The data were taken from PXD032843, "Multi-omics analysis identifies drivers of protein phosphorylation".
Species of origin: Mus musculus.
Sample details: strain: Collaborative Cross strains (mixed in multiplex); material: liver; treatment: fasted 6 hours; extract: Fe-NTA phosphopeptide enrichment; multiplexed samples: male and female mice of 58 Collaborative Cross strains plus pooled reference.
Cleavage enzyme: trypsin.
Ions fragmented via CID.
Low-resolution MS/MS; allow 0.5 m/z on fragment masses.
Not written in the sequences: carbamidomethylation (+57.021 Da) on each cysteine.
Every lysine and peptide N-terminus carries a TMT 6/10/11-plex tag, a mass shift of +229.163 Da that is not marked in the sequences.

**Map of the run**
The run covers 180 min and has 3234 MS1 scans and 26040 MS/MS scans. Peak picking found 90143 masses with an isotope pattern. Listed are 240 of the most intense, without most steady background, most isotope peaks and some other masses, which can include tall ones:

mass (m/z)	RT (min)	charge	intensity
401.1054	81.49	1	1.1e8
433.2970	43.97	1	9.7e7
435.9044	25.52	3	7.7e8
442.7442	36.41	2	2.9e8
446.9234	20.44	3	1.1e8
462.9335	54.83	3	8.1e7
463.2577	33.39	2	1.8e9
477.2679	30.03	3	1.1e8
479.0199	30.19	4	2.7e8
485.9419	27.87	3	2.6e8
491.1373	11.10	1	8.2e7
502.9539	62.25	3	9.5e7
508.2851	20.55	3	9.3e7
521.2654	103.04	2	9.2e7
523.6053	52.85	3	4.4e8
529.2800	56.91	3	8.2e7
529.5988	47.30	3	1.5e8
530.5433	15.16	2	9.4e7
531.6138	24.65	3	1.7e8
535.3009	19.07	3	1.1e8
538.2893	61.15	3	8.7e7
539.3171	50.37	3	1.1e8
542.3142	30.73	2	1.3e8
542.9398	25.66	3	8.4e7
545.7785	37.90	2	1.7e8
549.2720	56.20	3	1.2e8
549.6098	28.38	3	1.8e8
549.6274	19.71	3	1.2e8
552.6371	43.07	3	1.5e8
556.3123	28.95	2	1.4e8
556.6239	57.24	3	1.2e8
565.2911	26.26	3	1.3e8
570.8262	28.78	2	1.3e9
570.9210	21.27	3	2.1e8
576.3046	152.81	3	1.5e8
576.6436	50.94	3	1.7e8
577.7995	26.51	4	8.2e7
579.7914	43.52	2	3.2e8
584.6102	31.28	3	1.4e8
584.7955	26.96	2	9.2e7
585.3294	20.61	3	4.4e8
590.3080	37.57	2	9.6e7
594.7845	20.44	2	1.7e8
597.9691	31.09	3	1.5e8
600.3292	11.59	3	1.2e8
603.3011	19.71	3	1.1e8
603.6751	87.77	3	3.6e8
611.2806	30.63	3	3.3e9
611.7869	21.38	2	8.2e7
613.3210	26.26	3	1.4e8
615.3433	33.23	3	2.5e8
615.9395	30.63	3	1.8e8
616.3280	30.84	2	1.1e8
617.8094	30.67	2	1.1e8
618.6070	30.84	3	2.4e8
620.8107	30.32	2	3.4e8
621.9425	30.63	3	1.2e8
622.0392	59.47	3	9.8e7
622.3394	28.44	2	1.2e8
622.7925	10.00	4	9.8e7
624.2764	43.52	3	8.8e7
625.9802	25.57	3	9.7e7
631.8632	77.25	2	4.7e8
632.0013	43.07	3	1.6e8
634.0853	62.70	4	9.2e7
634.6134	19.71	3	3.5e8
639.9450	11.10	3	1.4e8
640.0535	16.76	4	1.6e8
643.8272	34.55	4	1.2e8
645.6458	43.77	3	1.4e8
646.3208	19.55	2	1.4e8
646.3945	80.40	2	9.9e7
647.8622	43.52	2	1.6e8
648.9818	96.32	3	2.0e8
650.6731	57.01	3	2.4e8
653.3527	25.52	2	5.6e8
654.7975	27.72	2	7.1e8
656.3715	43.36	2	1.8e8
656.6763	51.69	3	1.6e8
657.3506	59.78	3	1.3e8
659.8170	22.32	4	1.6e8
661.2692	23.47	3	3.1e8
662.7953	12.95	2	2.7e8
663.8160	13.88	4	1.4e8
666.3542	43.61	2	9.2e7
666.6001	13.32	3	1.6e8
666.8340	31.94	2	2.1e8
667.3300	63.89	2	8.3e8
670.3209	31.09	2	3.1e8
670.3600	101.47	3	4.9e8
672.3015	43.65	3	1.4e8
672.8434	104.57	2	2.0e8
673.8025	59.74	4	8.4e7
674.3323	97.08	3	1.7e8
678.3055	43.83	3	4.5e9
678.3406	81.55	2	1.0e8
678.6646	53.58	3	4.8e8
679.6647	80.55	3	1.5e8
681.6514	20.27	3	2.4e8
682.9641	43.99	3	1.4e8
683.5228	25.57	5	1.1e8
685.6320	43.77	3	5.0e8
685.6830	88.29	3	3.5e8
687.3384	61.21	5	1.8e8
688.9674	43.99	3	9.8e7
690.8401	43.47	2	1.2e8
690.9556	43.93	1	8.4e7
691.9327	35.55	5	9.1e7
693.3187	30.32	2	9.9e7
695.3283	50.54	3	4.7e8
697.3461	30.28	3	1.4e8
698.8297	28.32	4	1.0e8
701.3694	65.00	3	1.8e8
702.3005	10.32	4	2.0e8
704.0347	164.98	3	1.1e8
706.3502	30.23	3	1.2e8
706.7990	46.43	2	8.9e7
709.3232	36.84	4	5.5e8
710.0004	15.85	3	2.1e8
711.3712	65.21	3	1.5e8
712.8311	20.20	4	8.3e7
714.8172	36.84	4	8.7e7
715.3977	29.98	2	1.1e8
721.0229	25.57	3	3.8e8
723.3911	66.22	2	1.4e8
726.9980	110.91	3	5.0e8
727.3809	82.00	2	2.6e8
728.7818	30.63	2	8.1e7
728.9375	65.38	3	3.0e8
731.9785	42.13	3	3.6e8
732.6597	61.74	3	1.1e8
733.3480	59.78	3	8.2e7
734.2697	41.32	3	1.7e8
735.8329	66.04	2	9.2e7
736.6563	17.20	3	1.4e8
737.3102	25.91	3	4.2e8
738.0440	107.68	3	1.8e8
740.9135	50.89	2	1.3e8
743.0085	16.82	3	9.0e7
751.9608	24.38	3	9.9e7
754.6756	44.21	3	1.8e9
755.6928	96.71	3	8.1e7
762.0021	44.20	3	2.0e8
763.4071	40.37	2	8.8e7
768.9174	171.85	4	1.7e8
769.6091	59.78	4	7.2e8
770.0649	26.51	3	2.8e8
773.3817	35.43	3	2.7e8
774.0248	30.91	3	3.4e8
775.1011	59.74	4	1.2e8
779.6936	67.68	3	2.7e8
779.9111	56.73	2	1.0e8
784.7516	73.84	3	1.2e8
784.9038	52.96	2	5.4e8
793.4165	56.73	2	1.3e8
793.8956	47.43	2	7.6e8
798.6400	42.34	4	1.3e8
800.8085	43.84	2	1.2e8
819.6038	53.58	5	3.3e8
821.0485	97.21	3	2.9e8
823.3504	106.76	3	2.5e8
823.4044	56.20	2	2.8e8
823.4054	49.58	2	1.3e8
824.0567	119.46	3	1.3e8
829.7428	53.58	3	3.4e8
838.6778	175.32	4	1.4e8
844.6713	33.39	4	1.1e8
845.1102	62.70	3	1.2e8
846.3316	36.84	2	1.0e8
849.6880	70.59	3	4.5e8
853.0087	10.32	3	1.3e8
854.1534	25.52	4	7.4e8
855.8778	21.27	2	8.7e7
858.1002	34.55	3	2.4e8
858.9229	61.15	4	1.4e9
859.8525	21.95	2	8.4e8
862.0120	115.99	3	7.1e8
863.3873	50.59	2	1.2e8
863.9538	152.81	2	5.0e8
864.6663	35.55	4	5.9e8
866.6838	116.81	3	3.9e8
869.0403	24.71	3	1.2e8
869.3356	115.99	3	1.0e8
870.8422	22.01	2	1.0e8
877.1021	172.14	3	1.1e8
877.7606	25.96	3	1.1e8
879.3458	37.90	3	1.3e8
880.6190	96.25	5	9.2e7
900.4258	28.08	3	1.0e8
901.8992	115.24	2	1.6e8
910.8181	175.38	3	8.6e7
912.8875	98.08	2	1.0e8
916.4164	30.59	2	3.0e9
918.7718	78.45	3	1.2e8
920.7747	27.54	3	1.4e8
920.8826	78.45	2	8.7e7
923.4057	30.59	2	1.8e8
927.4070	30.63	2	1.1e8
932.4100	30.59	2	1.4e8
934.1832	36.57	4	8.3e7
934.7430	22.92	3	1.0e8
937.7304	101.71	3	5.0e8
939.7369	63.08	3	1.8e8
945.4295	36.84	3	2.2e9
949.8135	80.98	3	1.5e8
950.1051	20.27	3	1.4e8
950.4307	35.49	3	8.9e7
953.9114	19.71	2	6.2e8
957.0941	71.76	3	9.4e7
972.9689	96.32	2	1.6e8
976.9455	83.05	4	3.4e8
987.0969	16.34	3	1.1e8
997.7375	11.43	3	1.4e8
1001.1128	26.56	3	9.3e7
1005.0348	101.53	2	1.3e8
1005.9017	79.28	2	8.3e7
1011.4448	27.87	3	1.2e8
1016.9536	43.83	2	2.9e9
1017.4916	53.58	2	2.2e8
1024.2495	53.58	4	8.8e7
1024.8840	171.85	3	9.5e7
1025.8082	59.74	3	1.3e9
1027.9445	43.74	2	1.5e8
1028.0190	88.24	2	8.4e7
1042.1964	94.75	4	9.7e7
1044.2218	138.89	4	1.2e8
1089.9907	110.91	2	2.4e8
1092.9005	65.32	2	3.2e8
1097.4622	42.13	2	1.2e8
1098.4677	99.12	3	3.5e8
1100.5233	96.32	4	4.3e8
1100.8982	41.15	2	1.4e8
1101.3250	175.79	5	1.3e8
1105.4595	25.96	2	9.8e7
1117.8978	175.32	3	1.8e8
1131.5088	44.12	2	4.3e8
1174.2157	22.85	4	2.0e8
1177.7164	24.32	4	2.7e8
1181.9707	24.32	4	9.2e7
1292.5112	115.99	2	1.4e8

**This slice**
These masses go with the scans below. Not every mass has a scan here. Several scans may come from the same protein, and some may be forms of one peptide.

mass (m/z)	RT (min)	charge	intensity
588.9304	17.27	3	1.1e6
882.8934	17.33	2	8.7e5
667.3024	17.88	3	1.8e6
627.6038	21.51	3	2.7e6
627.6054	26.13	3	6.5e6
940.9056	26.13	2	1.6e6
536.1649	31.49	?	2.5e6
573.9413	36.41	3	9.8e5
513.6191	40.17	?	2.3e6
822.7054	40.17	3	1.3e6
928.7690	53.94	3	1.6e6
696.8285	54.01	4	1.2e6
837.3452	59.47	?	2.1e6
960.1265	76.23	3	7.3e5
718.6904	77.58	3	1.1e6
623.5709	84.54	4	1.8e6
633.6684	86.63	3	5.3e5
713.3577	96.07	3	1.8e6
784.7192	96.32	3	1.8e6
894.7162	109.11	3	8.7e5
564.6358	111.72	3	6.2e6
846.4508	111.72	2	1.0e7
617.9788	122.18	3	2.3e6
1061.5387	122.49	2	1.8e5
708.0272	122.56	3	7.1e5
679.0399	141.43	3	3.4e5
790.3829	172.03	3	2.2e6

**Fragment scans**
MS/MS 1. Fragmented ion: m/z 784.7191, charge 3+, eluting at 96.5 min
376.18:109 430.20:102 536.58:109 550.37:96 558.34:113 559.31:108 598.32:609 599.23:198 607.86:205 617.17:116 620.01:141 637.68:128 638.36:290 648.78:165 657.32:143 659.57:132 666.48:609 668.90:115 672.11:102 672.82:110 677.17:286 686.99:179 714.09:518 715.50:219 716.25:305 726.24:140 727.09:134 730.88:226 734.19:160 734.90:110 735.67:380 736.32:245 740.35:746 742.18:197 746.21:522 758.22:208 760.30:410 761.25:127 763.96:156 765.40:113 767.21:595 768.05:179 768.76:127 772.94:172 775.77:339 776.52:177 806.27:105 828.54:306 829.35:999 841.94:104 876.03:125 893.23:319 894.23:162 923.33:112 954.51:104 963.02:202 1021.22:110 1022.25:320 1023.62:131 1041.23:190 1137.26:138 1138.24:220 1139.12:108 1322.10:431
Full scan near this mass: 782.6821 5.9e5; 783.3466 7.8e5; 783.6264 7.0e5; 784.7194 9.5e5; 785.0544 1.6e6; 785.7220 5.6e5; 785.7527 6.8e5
Identified fragments: y4 at 430.20, y5 at 558.34, y7 at 746.21, y8 at 893.23, y9 at 1022.25, y10 at 1137.26, y12²⁺ at 666.48, y13²⁺ at 716.25, y15²⁺ at 829.35, b7 at 1021.22, b4-H3PO4 at 598.32, b7-H3PO4 at 923.33, y11²⁺ or y17³⁺ at 637.68, b4-H3PO4 13C at 599.23, y8 13C at 894.23
Peptide: LVSS[+79.9663]PEVGHDEFSTQALAR
Posterior probability: 75%
Other candidates: LVS[+79.9663]SPEVGHDEFSTQALAR - 25%

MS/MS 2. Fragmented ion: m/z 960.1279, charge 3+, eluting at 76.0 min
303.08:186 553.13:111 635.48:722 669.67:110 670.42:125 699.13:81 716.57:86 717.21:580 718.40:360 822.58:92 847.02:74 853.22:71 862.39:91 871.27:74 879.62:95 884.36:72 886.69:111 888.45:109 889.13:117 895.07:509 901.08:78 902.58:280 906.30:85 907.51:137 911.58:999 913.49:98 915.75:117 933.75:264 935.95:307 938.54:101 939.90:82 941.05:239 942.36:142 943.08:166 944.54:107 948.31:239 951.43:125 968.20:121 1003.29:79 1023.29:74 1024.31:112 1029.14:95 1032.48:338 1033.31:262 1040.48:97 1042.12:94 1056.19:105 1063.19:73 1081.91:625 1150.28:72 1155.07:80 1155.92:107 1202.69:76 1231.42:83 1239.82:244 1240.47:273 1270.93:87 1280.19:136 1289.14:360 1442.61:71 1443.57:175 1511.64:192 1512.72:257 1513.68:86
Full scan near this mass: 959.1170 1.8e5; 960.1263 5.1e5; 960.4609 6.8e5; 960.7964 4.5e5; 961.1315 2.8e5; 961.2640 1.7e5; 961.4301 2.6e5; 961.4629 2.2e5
Identified fragments: y2 at 303.08, y6 at 717.21, y11²⁺ at 635.48, y21³⁺ at 822.58, b11 at 1442.61, b14²⁺ at 902.58, b16²⁺ at 1024.31, b17²⁺ at 1081.91, b20²⁺ at 1231.42, b17-H3PO4²⁺ at 1032.48, b21-H3PO4²⁺ at 1239.82, a6 at 888.45, a9 at 1202.69
Peptide: ALIQTCLNSPDS[+79.9663]PPRSDPTTDQR
Posterior probability: 80%
Other candidates: something unlisted - 20%

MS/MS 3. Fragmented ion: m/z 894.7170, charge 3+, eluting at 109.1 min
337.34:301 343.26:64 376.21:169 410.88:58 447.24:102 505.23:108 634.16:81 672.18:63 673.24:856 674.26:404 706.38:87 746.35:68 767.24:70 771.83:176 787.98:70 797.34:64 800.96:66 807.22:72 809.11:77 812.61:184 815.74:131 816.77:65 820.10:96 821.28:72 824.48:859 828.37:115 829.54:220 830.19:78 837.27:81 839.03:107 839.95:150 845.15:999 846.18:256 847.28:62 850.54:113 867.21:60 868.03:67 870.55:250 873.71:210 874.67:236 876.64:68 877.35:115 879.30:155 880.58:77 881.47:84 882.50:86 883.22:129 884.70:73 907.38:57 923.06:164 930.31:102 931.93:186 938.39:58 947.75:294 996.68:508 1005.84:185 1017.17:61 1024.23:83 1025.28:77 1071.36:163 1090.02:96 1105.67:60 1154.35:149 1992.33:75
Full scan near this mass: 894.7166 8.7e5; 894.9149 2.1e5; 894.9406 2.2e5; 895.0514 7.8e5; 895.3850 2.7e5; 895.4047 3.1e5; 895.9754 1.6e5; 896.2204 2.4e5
Identified fragments: y1 at 376.21, y2 at 447.24, y4 at 673.24, y4²⁺ at 337.34, y5²⁺ at 410.88, y6 at 907.38, y12²⁺ at 829.54, b1 at 343.26, b14²⁺ at 931.93, b15²⁺ at 1005.84, b18²⁺ at 1154.35, y14-H2O²⁺ at 930.31, y15-H3PO4²⁺ at 947.75, b13-H2O²⁺ at 879.30, b14-H3PO4²⁺ at 883.22, b14-H2O²⁺ at 923.06, y15²⁺ or b15-H2O²⁺ at 996.68, y4 13C at 674.26
Peptide: LPYSDGYS[+79.9663]DAS[+79.9663]DDSFPEAK
Posterior probability: 30%
Other candidates: LPYS[+79.9663]DGYSDAS[+79.9663]DDSFPEAK - 15%; LPYS[+79.9663]DGYS[+79.9663]DASDDSFPEAK - 15%; LPY[+79.9663]SDGYSDAS[+79.9663]DDSFPEAK - 5%; something unlisted - 35%

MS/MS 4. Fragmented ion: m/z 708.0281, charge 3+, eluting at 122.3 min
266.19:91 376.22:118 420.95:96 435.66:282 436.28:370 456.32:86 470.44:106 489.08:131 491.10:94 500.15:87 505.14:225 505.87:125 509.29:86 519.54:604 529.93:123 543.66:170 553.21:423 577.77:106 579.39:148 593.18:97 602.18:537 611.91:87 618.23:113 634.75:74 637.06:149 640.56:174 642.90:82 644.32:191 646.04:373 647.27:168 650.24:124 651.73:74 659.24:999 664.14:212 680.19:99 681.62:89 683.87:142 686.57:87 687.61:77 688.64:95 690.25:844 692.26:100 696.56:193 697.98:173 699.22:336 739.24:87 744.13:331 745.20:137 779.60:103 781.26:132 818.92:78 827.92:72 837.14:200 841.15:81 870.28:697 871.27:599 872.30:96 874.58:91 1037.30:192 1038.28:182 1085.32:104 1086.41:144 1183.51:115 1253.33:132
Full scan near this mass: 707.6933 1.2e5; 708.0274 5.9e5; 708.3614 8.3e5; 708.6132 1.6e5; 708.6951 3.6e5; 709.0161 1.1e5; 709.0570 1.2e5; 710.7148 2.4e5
Identified fragments: y4 at 500.15, y6 at 644.32, y8 at 870.28, y8²⁺ at 435.66, y10 at 1085.32, y10²⁺ at 543.66, y11²⁺ at 593.18, y13²⁺ at 690.25, b4 at 744.13, b5 at 841.15, b7 at 1037.30, b4-H3PO4 at 646.04, b9-H3PO4²⁺ at 577.77, b4 13C at 745.20
Peptide: AMT[+79.9663]MPPVSQPEGSIVLR
Posterior probability: 85%
Other candidates: AMTMPPVS[+79.9663]QPEGSIVLR - 5%

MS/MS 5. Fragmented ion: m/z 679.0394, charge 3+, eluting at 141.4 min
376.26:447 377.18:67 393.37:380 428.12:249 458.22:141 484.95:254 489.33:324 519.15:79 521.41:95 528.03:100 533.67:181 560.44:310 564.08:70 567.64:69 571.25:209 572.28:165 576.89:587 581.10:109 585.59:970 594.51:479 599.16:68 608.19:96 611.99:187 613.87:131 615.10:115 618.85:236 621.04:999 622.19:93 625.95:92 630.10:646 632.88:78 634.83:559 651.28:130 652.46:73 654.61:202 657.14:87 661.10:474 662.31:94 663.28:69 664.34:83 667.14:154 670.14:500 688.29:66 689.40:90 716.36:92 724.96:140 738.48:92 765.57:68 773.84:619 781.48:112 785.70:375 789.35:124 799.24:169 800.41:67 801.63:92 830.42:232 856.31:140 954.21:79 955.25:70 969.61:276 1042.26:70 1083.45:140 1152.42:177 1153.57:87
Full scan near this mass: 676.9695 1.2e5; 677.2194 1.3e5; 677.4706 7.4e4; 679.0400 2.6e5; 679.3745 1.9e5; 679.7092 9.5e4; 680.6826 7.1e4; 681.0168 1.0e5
Identified fragments: y1 at 376.26, y2 at 489.33, y3 at 560.44, y5 at 785.70, y5²⁺ at 393.37, y9²⁺ at 618.85, y12²⁺ at 789.35, b2 at 458.22, b7 at 969.61, b9²⁺ at 625.95, b11²⁺ at 738.48, b12²⁺ at 773.84, b13²⁺ at 830.42, y7-H3PO4²⁺ at 484.95, b9-H3PO4²⁺ at 576.89, b11-H3PO4²⁺ at 689.40, b12-H3PO4²⁺ at 724.96, b5-H2O or b13-H3PO4²⁺ at 781.48, y1 13C at 377.18
Peptide: DLPPFGINS[+79.9663]PQALK
Posterior probability: 99%
Other candidates: nothing close

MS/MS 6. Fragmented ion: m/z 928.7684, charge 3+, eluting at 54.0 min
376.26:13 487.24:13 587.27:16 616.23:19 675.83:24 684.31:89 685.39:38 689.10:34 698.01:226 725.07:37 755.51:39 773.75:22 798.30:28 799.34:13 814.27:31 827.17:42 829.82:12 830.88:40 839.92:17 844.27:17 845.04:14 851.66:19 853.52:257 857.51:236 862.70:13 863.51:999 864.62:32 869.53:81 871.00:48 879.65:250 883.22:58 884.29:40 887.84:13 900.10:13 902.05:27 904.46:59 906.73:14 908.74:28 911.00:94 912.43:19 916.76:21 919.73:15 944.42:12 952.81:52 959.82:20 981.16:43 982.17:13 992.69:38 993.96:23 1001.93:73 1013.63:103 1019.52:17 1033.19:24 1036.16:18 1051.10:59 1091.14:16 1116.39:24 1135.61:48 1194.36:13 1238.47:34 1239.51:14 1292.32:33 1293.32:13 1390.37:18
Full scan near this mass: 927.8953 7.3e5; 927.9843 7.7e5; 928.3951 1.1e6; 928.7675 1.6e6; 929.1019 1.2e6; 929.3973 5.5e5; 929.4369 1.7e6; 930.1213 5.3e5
Identified fragments: y4 at 684.31, y5 at 798.30, y10²⁺ at 698.01, y11²⁺ at 755.51, y13²⁺ at 853.52, b14²⁺ at 993.96, y15-H3PO4²⁺ at 952.81, b5-H3PO4 at 814.27, b10-H3PO4²⁺ at 725.07, y5 13C at 799.34
Peptide: QEES[+79.9663]ES[+79.9663]PVDRPLTENPPNK
Posterior probability: 99%
Other candidates: nothing close

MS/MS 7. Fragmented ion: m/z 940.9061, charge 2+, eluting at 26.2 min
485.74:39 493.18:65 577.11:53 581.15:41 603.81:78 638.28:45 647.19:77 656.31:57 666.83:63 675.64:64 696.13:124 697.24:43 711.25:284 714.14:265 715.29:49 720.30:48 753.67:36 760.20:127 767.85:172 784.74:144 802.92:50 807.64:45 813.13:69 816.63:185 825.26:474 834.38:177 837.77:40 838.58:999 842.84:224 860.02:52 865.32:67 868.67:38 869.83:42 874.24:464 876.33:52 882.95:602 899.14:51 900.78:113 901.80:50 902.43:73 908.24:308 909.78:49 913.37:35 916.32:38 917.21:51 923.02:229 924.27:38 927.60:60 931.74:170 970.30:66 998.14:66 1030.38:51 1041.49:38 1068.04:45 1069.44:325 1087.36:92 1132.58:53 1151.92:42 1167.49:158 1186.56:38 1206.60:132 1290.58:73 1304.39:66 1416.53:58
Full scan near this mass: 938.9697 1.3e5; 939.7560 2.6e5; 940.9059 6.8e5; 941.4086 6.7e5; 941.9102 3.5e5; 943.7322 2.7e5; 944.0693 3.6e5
Identified fragments: y6 at 577.11, y7 at 714.14, y12 at 1290.58, b5 at 882.95, b8 at 1167.49, b9 at 1304.39, b12²⁺ at 760.20, b14²⁺ at 874.24, y14-H3PO4 at 1416.53, b3-H3PO4 at 493.18, b4-H3PO4 at 656.31, b5-H2O at 865.32, b7-H3PO4 at 970.30, b8-H3PO4 at 1069.44, b9-H3PO4 at 1206.60, b12-H3PO4²⁺ at 711.25, b13-H3PO4²⁺ at 767.85, b14-H3PO4²⁺ at 825.26, y7-H2O or b10²⁺ at 696.13, parent-H2O²⁺ at 931.74, y7 13C at 715.29
Peptide: HGS[+79.9663]YENAVHSGALDD
Posterior probability: 99%
Other candidates: nothing close

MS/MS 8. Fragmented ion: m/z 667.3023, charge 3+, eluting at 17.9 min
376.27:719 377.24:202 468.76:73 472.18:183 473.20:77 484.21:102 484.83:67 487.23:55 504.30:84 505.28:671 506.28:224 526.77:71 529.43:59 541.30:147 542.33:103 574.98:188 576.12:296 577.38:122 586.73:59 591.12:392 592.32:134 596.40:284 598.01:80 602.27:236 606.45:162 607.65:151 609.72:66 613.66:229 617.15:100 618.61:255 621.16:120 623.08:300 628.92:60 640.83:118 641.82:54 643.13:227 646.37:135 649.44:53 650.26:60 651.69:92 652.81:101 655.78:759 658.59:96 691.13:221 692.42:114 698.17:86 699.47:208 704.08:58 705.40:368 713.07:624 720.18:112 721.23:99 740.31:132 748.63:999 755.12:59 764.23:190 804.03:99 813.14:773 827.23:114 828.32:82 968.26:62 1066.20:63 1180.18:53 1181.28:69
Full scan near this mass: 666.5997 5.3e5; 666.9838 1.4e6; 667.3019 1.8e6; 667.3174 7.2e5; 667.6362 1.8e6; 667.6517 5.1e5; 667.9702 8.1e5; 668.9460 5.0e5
Identified fragments: none made
Peptide: no peptide assigned

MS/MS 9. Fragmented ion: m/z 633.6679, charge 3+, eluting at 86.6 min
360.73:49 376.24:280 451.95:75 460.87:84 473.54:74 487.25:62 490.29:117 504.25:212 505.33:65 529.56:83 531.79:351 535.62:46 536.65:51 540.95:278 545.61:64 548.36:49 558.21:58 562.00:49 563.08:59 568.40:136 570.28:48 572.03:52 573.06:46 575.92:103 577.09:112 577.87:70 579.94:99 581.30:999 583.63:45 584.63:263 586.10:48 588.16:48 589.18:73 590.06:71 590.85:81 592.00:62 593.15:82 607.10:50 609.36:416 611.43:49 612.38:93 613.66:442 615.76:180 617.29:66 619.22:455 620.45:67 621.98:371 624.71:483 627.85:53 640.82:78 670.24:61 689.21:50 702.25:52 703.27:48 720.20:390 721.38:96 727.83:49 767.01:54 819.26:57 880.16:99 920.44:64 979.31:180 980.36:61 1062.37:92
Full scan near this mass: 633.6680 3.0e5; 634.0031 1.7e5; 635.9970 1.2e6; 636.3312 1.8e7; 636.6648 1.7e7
Identified fragments: y1 at 376.24, y2 at 504.25, y3 at 619.22, y4 at 720.20, y5 at 819.26, y6 at 920.44, y6²⁺ at 460.87, y9²⁺ at 624.71, b6 at 880.16, b7 at 979.31, b7²⁺ at 490.29, b10²⁺ at 640.82, y4-H2O at 702.25, b3-H2O at 563.08, b8-H2O at 1062.37, b8-H2O²⁺ at 531.79, b8²⁺ or b9-H3PO4²⁺ at 540.95, b3 or b9-H2O²⁺ at 581.30, y2 13C at 505.33, y4 13C at 721.38, b7 13C at 980.36
Peptide: SS[+79.9663]PADLVTVTDQK
Posterior probability: 90%
Other candidates: S[+79.9663]SPADLVTVTDQK - 5%

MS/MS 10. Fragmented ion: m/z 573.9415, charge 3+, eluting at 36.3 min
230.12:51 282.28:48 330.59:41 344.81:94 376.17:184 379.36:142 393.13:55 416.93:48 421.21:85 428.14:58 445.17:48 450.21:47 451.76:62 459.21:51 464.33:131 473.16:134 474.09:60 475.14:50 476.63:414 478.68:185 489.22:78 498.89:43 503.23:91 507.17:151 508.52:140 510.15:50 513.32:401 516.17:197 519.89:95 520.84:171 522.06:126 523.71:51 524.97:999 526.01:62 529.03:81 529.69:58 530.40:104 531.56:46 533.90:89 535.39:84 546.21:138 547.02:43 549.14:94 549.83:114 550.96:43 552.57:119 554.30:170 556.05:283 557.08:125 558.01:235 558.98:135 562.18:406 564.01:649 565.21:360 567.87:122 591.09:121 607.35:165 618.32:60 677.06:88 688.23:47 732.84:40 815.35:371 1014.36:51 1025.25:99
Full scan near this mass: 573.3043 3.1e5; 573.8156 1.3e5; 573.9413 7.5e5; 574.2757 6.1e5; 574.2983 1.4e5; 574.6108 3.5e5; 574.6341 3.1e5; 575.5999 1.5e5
Identified fragments: y3 at 376.17, y4 at 507.17, y5 at 564.01, y6 at 677.06, b3 at 591.09, b4 at 688.23, b7²⁺ at 450.21, b8²⁺ at 478.68, b11²⁺ at 607.35, y4-H2O at 489.22, y5-H2O at 546.21, y10-H2O²⁺ at 459.21, b9-H3PO4²⁺ at 473.16, b9-H2O²⁺ at 513.32, b10-H3PO4²⁺ at 529.69, y5-H2O 13C at 547.02
Peptide: S[+79.9663]PPPPGGGSLGMNSR
Posterior probability: 90%
Other candidates: nothing close

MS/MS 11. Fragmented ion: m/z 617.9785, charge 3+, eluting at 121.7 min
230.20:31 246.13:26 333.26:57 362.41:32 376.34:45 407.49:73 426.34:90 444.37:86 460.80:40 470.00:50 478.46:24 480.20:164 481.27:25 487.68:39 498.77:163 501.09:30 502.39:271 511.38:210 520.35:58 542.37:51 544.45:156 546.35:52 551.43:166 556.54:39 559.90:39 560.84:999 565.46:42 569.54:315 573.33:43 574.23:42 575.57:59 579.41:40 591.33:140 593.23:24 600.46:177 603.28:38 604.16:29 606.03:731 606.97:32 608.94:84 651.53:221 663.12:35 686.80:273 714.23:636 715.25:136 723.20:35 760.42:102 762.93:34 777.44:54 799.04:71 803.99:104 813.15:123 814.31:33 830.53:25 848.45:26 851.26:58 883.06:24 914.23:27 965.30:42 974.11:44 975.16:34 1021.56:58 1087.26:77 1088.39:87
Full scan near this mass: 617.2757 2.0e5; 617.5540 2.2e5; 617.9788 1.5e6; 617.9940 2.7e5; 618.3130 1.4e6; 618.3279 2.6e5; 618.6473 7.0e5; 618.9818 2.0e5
Identified fragments: y2 at 246.13, y3 at 333.26, y4 at 480.20, y5 at 551.43, y6 at 714.23, y7 at 813.15, y10²⁺ at 565.46, b5 at 723.20, b6 at 851.26, b6²⁺ at 426.34, b9²⁺ at 569.54, b10²⁺ at 651.53, b11²⁺ at 686.80, b12²⁺ at 760.42, b13²⁺ at 803.99, b8-H2O²⁺ at 511.38, b9-H2O²⁺ at 560.84, y4 13C at 481.27, y6 13C at 715.25, y7 13C at 814.31
Peptide: LS[+79.9663]AAAQSTVYAFSAR
Posterior probability: 95%
Other candidates: nothing close

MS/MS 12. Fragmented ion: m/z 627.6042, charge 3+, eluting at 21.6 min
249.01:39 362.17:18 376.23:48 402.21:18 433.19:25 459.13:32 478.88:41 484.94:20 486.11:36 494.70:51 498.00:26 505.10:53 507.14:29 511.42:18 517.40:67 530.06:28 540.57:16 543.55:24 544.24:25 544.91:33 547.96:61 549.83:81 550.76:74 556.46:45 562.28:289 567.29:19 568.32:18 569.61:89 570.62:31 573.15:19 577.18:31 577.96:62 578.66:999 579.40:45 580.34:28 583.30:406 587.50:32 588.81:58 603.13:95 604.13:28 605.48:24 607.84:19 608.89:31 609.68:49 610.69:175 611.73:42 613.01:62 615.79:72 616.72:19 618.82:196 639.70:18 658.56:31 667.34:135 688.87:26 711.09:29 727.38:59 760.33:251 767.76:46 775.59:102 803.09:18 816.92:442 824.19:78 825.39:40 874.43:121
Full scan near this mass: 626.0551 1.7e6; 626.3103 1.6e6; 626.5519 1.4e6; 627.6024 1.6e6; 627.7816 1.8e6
Identified fragments: y2 at 249.01, y4 at 433.19, b12²⁺ at 760.33, b13²⁺ at 816.92, b14²⁺ at 874.43, b14³⁺ at 583.30
Peptide: HGSYENAVHS[+79.9663]GALDD
Posterior probability: 99%
Other candidates: nothing close

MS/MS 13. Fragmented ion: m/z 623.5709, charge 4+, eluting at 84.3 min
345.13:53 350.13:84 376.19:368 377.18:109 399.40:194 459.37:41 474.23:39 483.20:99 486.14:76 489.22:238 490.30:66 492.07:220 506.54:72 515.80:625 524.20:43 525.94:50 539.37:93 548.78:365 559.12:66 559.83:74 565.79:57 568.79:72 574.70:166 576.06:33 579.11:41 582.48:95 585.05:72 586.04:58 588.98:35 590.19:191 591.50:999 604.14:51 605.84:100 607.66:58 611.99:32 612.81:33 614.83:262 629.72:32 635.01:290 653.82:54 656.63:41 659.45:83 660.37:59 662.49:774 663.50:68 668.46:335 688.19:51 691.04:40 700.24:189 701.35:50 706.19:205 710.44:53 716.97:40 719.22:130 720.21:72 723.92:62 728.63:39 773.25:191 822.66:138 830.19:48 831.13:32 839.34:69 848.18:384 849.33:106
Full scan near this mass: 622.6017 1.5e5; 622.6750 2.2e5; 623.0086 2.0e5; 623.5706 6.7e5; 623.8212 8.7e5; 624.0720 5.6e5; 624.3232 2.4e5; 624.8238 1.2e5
Identified fragments: y1 at 376.19, y2 at 489.22, y3 at 590.19, y4 at 719.22, b1 at 345.13, b12²⁺ at 822.66, b12³⁺ at 548.78, b13³⁺ at 591.50, b4-H3PO4²⁺ at 350.13, b10-H3PO4²⁺ at 688.19, b11-H3PO4²⁺ at 723.92, b11³⁺ or b12-H3PO4³⁺ at 515.80, b15³⁺ or b9²⁺ at 668.46, b12-H3PO4²⁺ or b11²⁺ at 773.25, y5 or y13²⁺ at 848.18, y1 13C at 377.18, y2 13C at 490.30, y4 13C at 720.21
Peptide: DERS[+79.9663]PQNLSHAVEETLK
Posterior probability: 70%
Other candidates: DERSPQNLS[+79.9663]HAVEETLK - 25%

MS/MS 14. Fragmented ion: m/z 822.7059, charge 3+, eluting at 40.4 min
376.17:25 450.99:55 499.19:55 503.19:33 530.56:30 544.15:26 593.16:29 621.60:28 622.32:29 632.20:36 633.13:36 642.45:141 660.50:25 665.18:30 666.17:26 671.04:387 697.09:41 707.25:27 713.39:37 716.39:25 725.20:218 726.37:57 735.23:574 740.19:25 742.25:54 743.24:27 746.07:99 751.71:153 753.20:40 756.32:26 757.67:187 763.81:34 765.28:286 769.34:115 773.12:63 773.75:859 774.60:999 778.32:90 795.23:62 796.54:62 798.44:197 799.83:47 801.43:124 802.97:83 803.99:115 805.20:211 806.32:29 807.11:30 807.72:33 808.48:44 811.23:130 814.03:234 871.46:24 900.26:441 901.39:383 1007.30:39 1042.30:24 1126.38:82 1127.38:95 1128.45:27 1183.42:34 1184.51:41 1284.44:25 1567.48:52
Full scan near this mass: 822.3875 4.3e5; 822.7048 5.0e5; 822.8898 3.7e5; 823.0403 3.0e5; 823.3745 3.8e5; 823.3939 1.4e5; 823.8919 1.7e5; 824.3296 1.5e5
Identified fragments: y5 at 503.19, y6 at 632.20, y8 at 803.99, y10 at 1042.30, y13²⁺ at 642.45, y14²⁺ at 671.04, y15²⁺ at 735.23, b5 at 801.43, b6 at 900.26, b8 at 1126.38, b9 at 1183.42, y13-H3PO4²⁺ at 593.16, y14-H3PO4²⁺ at 621.60, y16-H2O²⁺ at 774.60, y17-H3PO4 at 1567.48, b15-H3PO4²⁺ at 811.23
Peptide: LEQSNVPEGPGSGT[+79.9663]GDESSGPR
Posterior probability: 50%
Other candidates: LEQSNVPEGPGS[+79.9663]GTGDESSGPR - 35%; something unlisted - 15%

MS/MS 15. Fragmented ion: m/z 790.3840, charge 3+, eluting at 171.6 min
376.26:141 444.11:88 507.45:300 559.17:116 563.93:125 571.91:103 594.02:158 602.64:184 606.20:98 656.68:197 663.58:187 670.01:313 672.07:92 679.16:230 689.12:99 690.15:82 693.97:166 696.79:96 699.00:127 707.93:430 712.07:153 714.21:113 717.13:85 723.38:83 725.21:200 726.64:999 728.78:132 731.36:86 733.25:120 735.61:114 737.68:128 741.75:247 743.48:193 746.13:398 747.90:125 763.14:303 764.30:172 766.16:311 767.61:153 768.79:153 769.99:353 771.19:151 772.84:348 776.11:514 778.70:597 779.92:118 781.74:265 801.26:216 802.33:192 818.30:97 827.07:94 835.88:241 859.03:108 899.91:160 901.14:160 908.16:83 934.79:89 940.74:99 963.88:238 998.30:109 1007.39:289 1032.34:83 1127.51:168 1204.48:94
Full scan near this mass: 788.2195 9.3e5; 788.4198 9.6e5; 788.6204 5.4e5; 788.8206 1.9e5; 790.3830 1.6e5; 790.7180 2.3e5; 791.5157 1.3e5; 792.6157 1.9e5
Identified fragments: y4 at 444.11, b3 at 559.17, b10²⁺ at 679.16, b11²⁺ at 735.61, b10-H2O²⁺ at 670.01, b11-H2O²⁺ at 726.64, b16-H3PO4²⁺ at 998.30, b7²⁺ or y9²⁺ at 507.45
Peptide: TIDIEPDIETLLSQQS[+79.9663]GNS
Posterior probability: 50%
Other candidates: TIDIEPDIET[+79.9663]LLSQQSGNS - 25%; TIDIEPDIETLLS[+79.9663]QQSGNS - 10%

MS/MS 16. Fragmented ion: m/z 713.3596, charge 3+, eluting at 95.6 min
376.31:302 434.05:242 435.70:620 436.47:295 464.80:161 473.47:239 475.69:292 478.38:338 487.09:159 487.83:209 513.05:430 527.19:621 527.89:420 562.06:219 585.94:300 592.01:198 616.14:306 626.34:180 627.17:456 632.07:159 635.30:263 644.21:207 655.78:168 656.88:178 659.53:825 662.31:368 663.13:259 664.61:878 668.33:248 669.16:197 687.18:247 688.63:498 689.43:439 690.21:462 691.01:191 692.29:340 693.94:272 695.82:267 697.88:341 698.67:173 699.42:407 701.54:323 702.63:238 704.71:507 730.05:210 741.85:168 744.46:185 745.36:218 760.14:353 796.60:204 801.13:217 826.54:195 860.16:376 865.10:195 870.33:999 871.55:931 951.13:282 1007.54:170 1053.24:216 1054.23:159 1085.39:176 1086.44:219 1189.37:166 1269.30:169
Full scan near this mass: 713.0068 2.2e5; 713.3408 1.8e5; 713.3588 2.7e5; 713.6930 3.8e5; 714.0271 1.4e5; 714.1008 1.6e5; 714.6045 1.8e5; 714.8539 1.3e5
Identified fragments: y6 at 644.21, y8²⁺ at 435.70, y13²⁺ at 690.21, b4 at 760.14, b4-H3PO4 at 662.31, b9-H3PO4²⁺ at 585.94
Peptide: AM[+15.9949]T[+79.9663]MPPVSQPEGSIVLR
Posterior probability: 50%
Other candidates: AMT[+79.9663]M[+15.9949]PPVSQPEGSIVLR - 30%; AMTM[+15.9949]PPVS[+79.9663]QPEGSIVLR - 10%

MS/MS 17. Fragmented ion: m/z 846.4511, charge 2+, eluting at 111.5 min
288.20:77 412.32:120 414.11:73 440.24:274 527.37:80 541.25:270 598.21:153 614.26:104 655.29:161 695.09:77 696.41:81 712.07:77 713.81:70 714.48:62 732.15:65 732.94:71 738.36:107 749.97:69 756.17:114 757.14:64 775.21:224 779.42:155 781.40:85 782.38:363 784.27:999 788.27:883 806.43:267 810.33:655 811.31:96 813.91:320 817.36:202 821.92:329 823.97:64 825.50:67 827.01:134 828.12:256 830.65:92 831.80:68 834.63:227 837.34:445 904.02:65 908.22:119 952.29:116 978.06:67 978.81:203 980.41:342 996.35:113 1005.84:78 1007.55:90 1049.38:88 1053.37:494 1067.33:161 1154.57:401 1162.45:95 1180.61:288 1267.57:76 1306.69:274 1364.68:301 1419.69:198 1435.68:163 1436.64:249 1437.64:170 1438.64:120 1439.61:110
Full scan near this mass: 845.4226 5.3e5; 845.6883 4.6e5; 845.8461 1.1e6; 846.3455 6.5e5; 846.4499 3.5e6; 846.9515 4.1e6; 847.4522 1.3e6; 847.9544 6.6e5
Identified fragments: y2 at 288.20, y7 at 811.31, b2 at 440.24, b3 at 541.25, b4 at 598.21, b5 at 655.29, b6 at 784.27, b8 at 980.41, b10 at 1180.61, y4-H3PO4 at 414.11, y6-H3PO4 at 614.26, y6-NH3 at 695.09, y8-H3PO4 at 810.33, y10-H3PO4 at 996.35, y11-H3PO4 at 1053.37, y12-H3PO4 at 1154.57, y13-H3PO4 at 1267.57, b12-H3PO4 at 1306.69, b13-H3PO4 at 1419.69, a2 at 412.32, y11-H3PO4²⁺ or y5-H3PO4 at 527.37, parent-H2O²⁺ at 837.34
Peptide: PLTGGEPVSLGS[+79.9663]LR
Posterior probability: 99%
Other candidates: nothing close

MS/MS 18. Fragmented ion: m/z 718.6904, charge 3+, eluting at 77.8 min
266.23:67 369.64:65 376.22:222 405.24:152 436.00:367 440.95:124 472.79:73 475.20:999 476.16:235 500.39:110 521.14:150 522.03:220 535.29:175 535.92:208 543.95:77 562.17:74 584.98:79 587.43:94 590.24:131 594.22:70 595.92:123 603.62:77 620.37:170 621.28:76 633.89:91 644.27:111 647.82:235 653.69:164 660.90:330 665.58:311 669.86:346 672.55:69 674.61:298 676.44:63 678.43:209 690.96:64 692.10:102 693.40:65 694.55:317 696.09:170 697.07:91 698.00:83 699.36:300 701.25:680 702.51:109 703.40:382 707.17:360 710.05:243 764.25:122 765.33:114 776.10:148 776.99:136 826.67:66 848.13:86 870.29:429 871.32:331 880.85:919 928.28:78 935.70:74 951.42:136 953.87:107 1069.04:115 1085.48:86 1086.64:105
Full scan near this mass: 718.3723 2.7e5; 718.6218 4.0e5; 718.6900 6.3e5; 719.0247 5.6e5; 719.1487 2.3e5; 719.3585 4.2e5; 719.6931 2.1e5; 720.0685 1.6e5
Relative to scan 4, the neutral mass is about 31.99 Da heavier. Recurring here: that scan's y4, y6, y8, y8²⁺ and y10.
Identified fragments: y4 at 500.39, y5 at 587.43, y6 at 644.27, y8 at 870.29, y8²⁺ at 436.00, y10 at 1085.48, b4-H3PO4 at 678.43, b9-H2O²⁺ at 633.89, b11-H3PO4²⁺ at 707.17
Peptide: AM[+15.9949]T[+79.9663]M[+15.9949]PPVSQPEGSIVLR
Posterior probability: 60%
Other candidates: AM[+15.9949]TM[+15.9949]PPVS[+79.9663]QPEGSIVLR - 25%

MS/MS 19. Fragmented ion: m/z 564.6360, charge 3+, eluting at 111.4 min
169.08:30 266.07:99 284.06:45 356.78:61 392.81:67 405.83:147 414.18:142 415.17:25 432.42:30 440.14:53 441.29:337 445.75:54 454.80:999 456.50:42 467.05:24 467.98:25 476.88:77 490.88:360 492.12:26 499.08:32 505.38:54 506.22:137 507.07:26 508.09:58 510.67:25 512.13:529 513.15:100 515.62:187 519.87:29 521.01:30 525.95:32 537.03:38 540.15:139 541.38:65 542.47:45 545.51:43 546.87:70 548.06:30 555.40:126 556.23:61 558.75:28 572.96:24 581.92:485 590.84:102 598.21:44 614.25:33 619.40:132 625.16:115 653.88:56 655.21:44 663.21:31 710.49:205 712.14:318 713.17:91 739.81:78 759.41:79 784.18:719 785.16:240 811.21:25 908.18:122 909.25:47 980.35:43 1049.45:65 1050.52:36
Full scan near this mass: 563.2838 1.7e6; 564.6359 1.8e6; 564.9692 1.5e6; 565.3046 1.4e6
The same neutral mass as scan 17, in a different charge state and at about the same time. Shared peaks include scan 17's b2, b4, b5, b6, b8 and y7.
Identified fragments: y4 at 512.13, y5 at 625.16, y6 at 712.14, y7 at 811.21, y8 at 908.18, b2 at 440.14, b4 at 598.21, b5 at 655.21, b6 at 784.18, b7²⁺ at 441.29, b8 at 980.35, b8²⁺ at 490.88, b10²⁺ at 590.84, b11²⁺ at 619.40, y4-H3PO4 at 414.18, y6-H3PO4 at 614.25, b10-H2O²⁺ at 581.92, b12-H3PO4²⁺ at 653.88, b13-H3PO4²⁺ at 710.49, y8-H3PO4²⁺ or y7²⁺ at 405.83, y8²⁺ or y3 at 454.80, y4-H3PO4 13C at 415.17, y6 13C at 713.17, b6 13C at 785.16, y8 13C at 909.25
Peptide: PLTGGEPVSLGS[+79.9663]LR
Posterior probability: 70%
Other candidates: PLTGGEPVS[+79.9663]LGSLR - 30%

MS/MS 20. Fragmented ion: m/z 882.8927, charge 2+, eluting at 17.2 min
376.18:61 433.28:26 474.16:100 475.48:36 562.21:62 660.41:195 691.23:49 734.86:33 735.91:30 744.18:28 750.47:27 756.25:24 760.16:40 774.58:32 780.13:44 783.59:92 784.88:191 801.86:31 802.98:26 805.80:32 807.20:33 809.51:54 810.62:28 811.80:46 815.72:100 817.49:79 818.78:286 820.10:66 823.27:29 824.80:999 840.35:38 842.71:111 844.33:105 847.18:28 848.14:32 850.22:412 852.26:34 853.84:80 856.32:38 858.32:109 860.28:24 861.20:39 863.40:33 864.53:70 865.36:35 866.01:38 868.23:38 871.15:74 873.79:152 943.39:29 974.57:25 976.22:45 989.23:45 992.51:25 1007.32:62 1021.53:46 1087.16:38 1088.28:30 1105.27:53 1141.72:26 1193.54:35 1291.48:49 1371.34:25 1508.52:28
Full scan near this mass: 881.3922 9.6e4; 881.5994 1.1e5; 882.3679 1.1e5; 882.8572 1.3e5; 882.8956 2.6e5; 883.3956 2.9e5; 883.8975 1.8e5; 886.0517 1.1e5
Identified fragments: y1 at 376.18, y3 at 562.21, y4 at 691.23, y5 at 858.32, b2 at 474.16, b4 at 660.41, b5 at 820.10, y5-H2O at 840.35, y7-H3PO4 at 1007.32, y9-H3PO4 at 1193.54, b7-H3PO4 at 976.22, b10-H2O at 1371.34, parent-H2O²⁺ at 873.79
Peptide: EDADCSS[+79.9663]ESVK
Posterior probability: 95%
Other candidates: nothing close

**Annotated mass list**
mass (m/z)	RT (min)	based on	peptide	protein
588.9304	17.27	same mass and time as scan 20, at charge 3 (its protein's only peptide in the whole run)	EDADCSS[+79.9663]ESVK	Msr1 (rests on one peptide)
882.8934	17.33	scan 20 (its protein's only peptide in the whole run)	EDADCSS[+79.9663]ESVK	Msr1 (rests on one peptide)
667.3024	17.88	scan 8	not assigned	-
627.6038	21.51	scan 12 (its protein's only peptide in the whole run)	HGSYENAVHS[+79.9663]GALDD	Tcp1 (rests on one peptide)
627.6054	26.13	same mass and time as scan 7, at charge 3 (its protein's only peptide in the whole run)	HGS[+79.9663]YENAVHSGALDD	Tcp1 (rests on one peptide)
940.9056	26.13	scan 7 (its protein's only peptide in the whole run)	HGS[+79.9663]YENAVHSGALDD	Tcp1 (rests on one peptide)
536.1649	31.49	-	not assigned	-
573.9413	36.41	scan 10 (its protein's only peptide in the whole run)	S[+79.9663]PPPPGGGSLGMNSR	Mef2a (rests on one peptide)
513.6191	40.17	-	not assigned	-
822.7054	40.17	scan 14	LEQSNVPEGPGSGT[+79.9663]GDESSGPR (site uncertain)	Sptbn2
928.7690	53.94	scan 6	QEES[+79.9663]ES[+79.9663]PVDRPLTENPPNK	Srpk1
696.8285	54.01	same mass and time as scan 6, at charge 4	QEES[+79.9663]ES[+79.9663]PVDRPLTENPPNK	Srpk1
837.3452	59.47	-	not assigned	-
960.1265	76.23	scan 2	ALIQTCLNSPDS[+79.9663]PPRSDPTTDQR (uncertain)	Srf, if the peptide is right
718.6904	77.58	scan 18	AM[+15.9949]T[+79.9663]M[+15.9949]PPVSQPEGSIVLR (site uncertain)	Sptbn2
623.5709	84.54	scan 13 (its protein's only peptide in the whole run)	DERS[+79.9663]PQNLSHAVEETLK (site uncertain)	Sympk (rests on one peptide)
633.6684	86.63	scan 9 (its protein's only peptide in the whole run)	SS[+79.9663]PADLVTVTDQK (site uncertain)	Impa1 (rests on one peptide)
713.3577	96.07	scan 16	AM[+15.9949]T[+79.9663]MPPVSQPEGSIVLR (site uncertain)	Sptbn2
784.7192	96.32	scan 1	LVSS[+79.9663]PEVGHDEFSTQALAR (site uncertain)	Sptbn2
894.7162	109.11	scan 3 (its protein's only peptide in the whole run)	LPYSDGYS[+79.9663]DAS[+79.9663]DDSFPEAK (only a guess)	Ctps2, if the peptide is right (rests on one peptide)
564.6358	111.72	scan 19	PLTGGEPVSLGS[+79.9663]LR (site uncertain)	Gpx1
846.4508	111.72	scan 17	PLTGGEPVSLGS[+79.9663]LR	Gpx1
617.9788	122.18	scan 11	LS[+79.9663]AAAQSTVYAFSAR	Gpx1
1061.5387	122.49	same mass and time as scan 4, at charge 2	AMT[+79.9663]MPPVSQPEGSIVLR (site uncertain)	Sptbn2
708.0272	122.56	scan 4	AMT[+79.9663]MPPVSQPEGSIVLR (site uncertain)	Sptbn2
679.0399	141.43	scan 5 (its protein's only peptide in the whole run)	DLPPFGINS[+79.9663]PQALK	Rapgef2 (rests on one peptide)
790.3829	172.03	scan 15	TIDIEPDIETLLSQQS[+79.9663]GNS (site uncertain)	Gpx1

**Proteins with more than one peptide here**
- Scans 1, 4, 14, 16 and 18: 3 peptides of Spectrin beta chain (Sptbn2, Q68FG2). These scans cover residues 769-787, 2158-2179 and 2352-2368 of its 2388 residues.
- Scans 11, 15, 17 and 19: 3 peptides of Glutathione peroxidase 1 (Gpx1, P11352). These scans cover residues 6-34 and 183-201 of its 201 residues.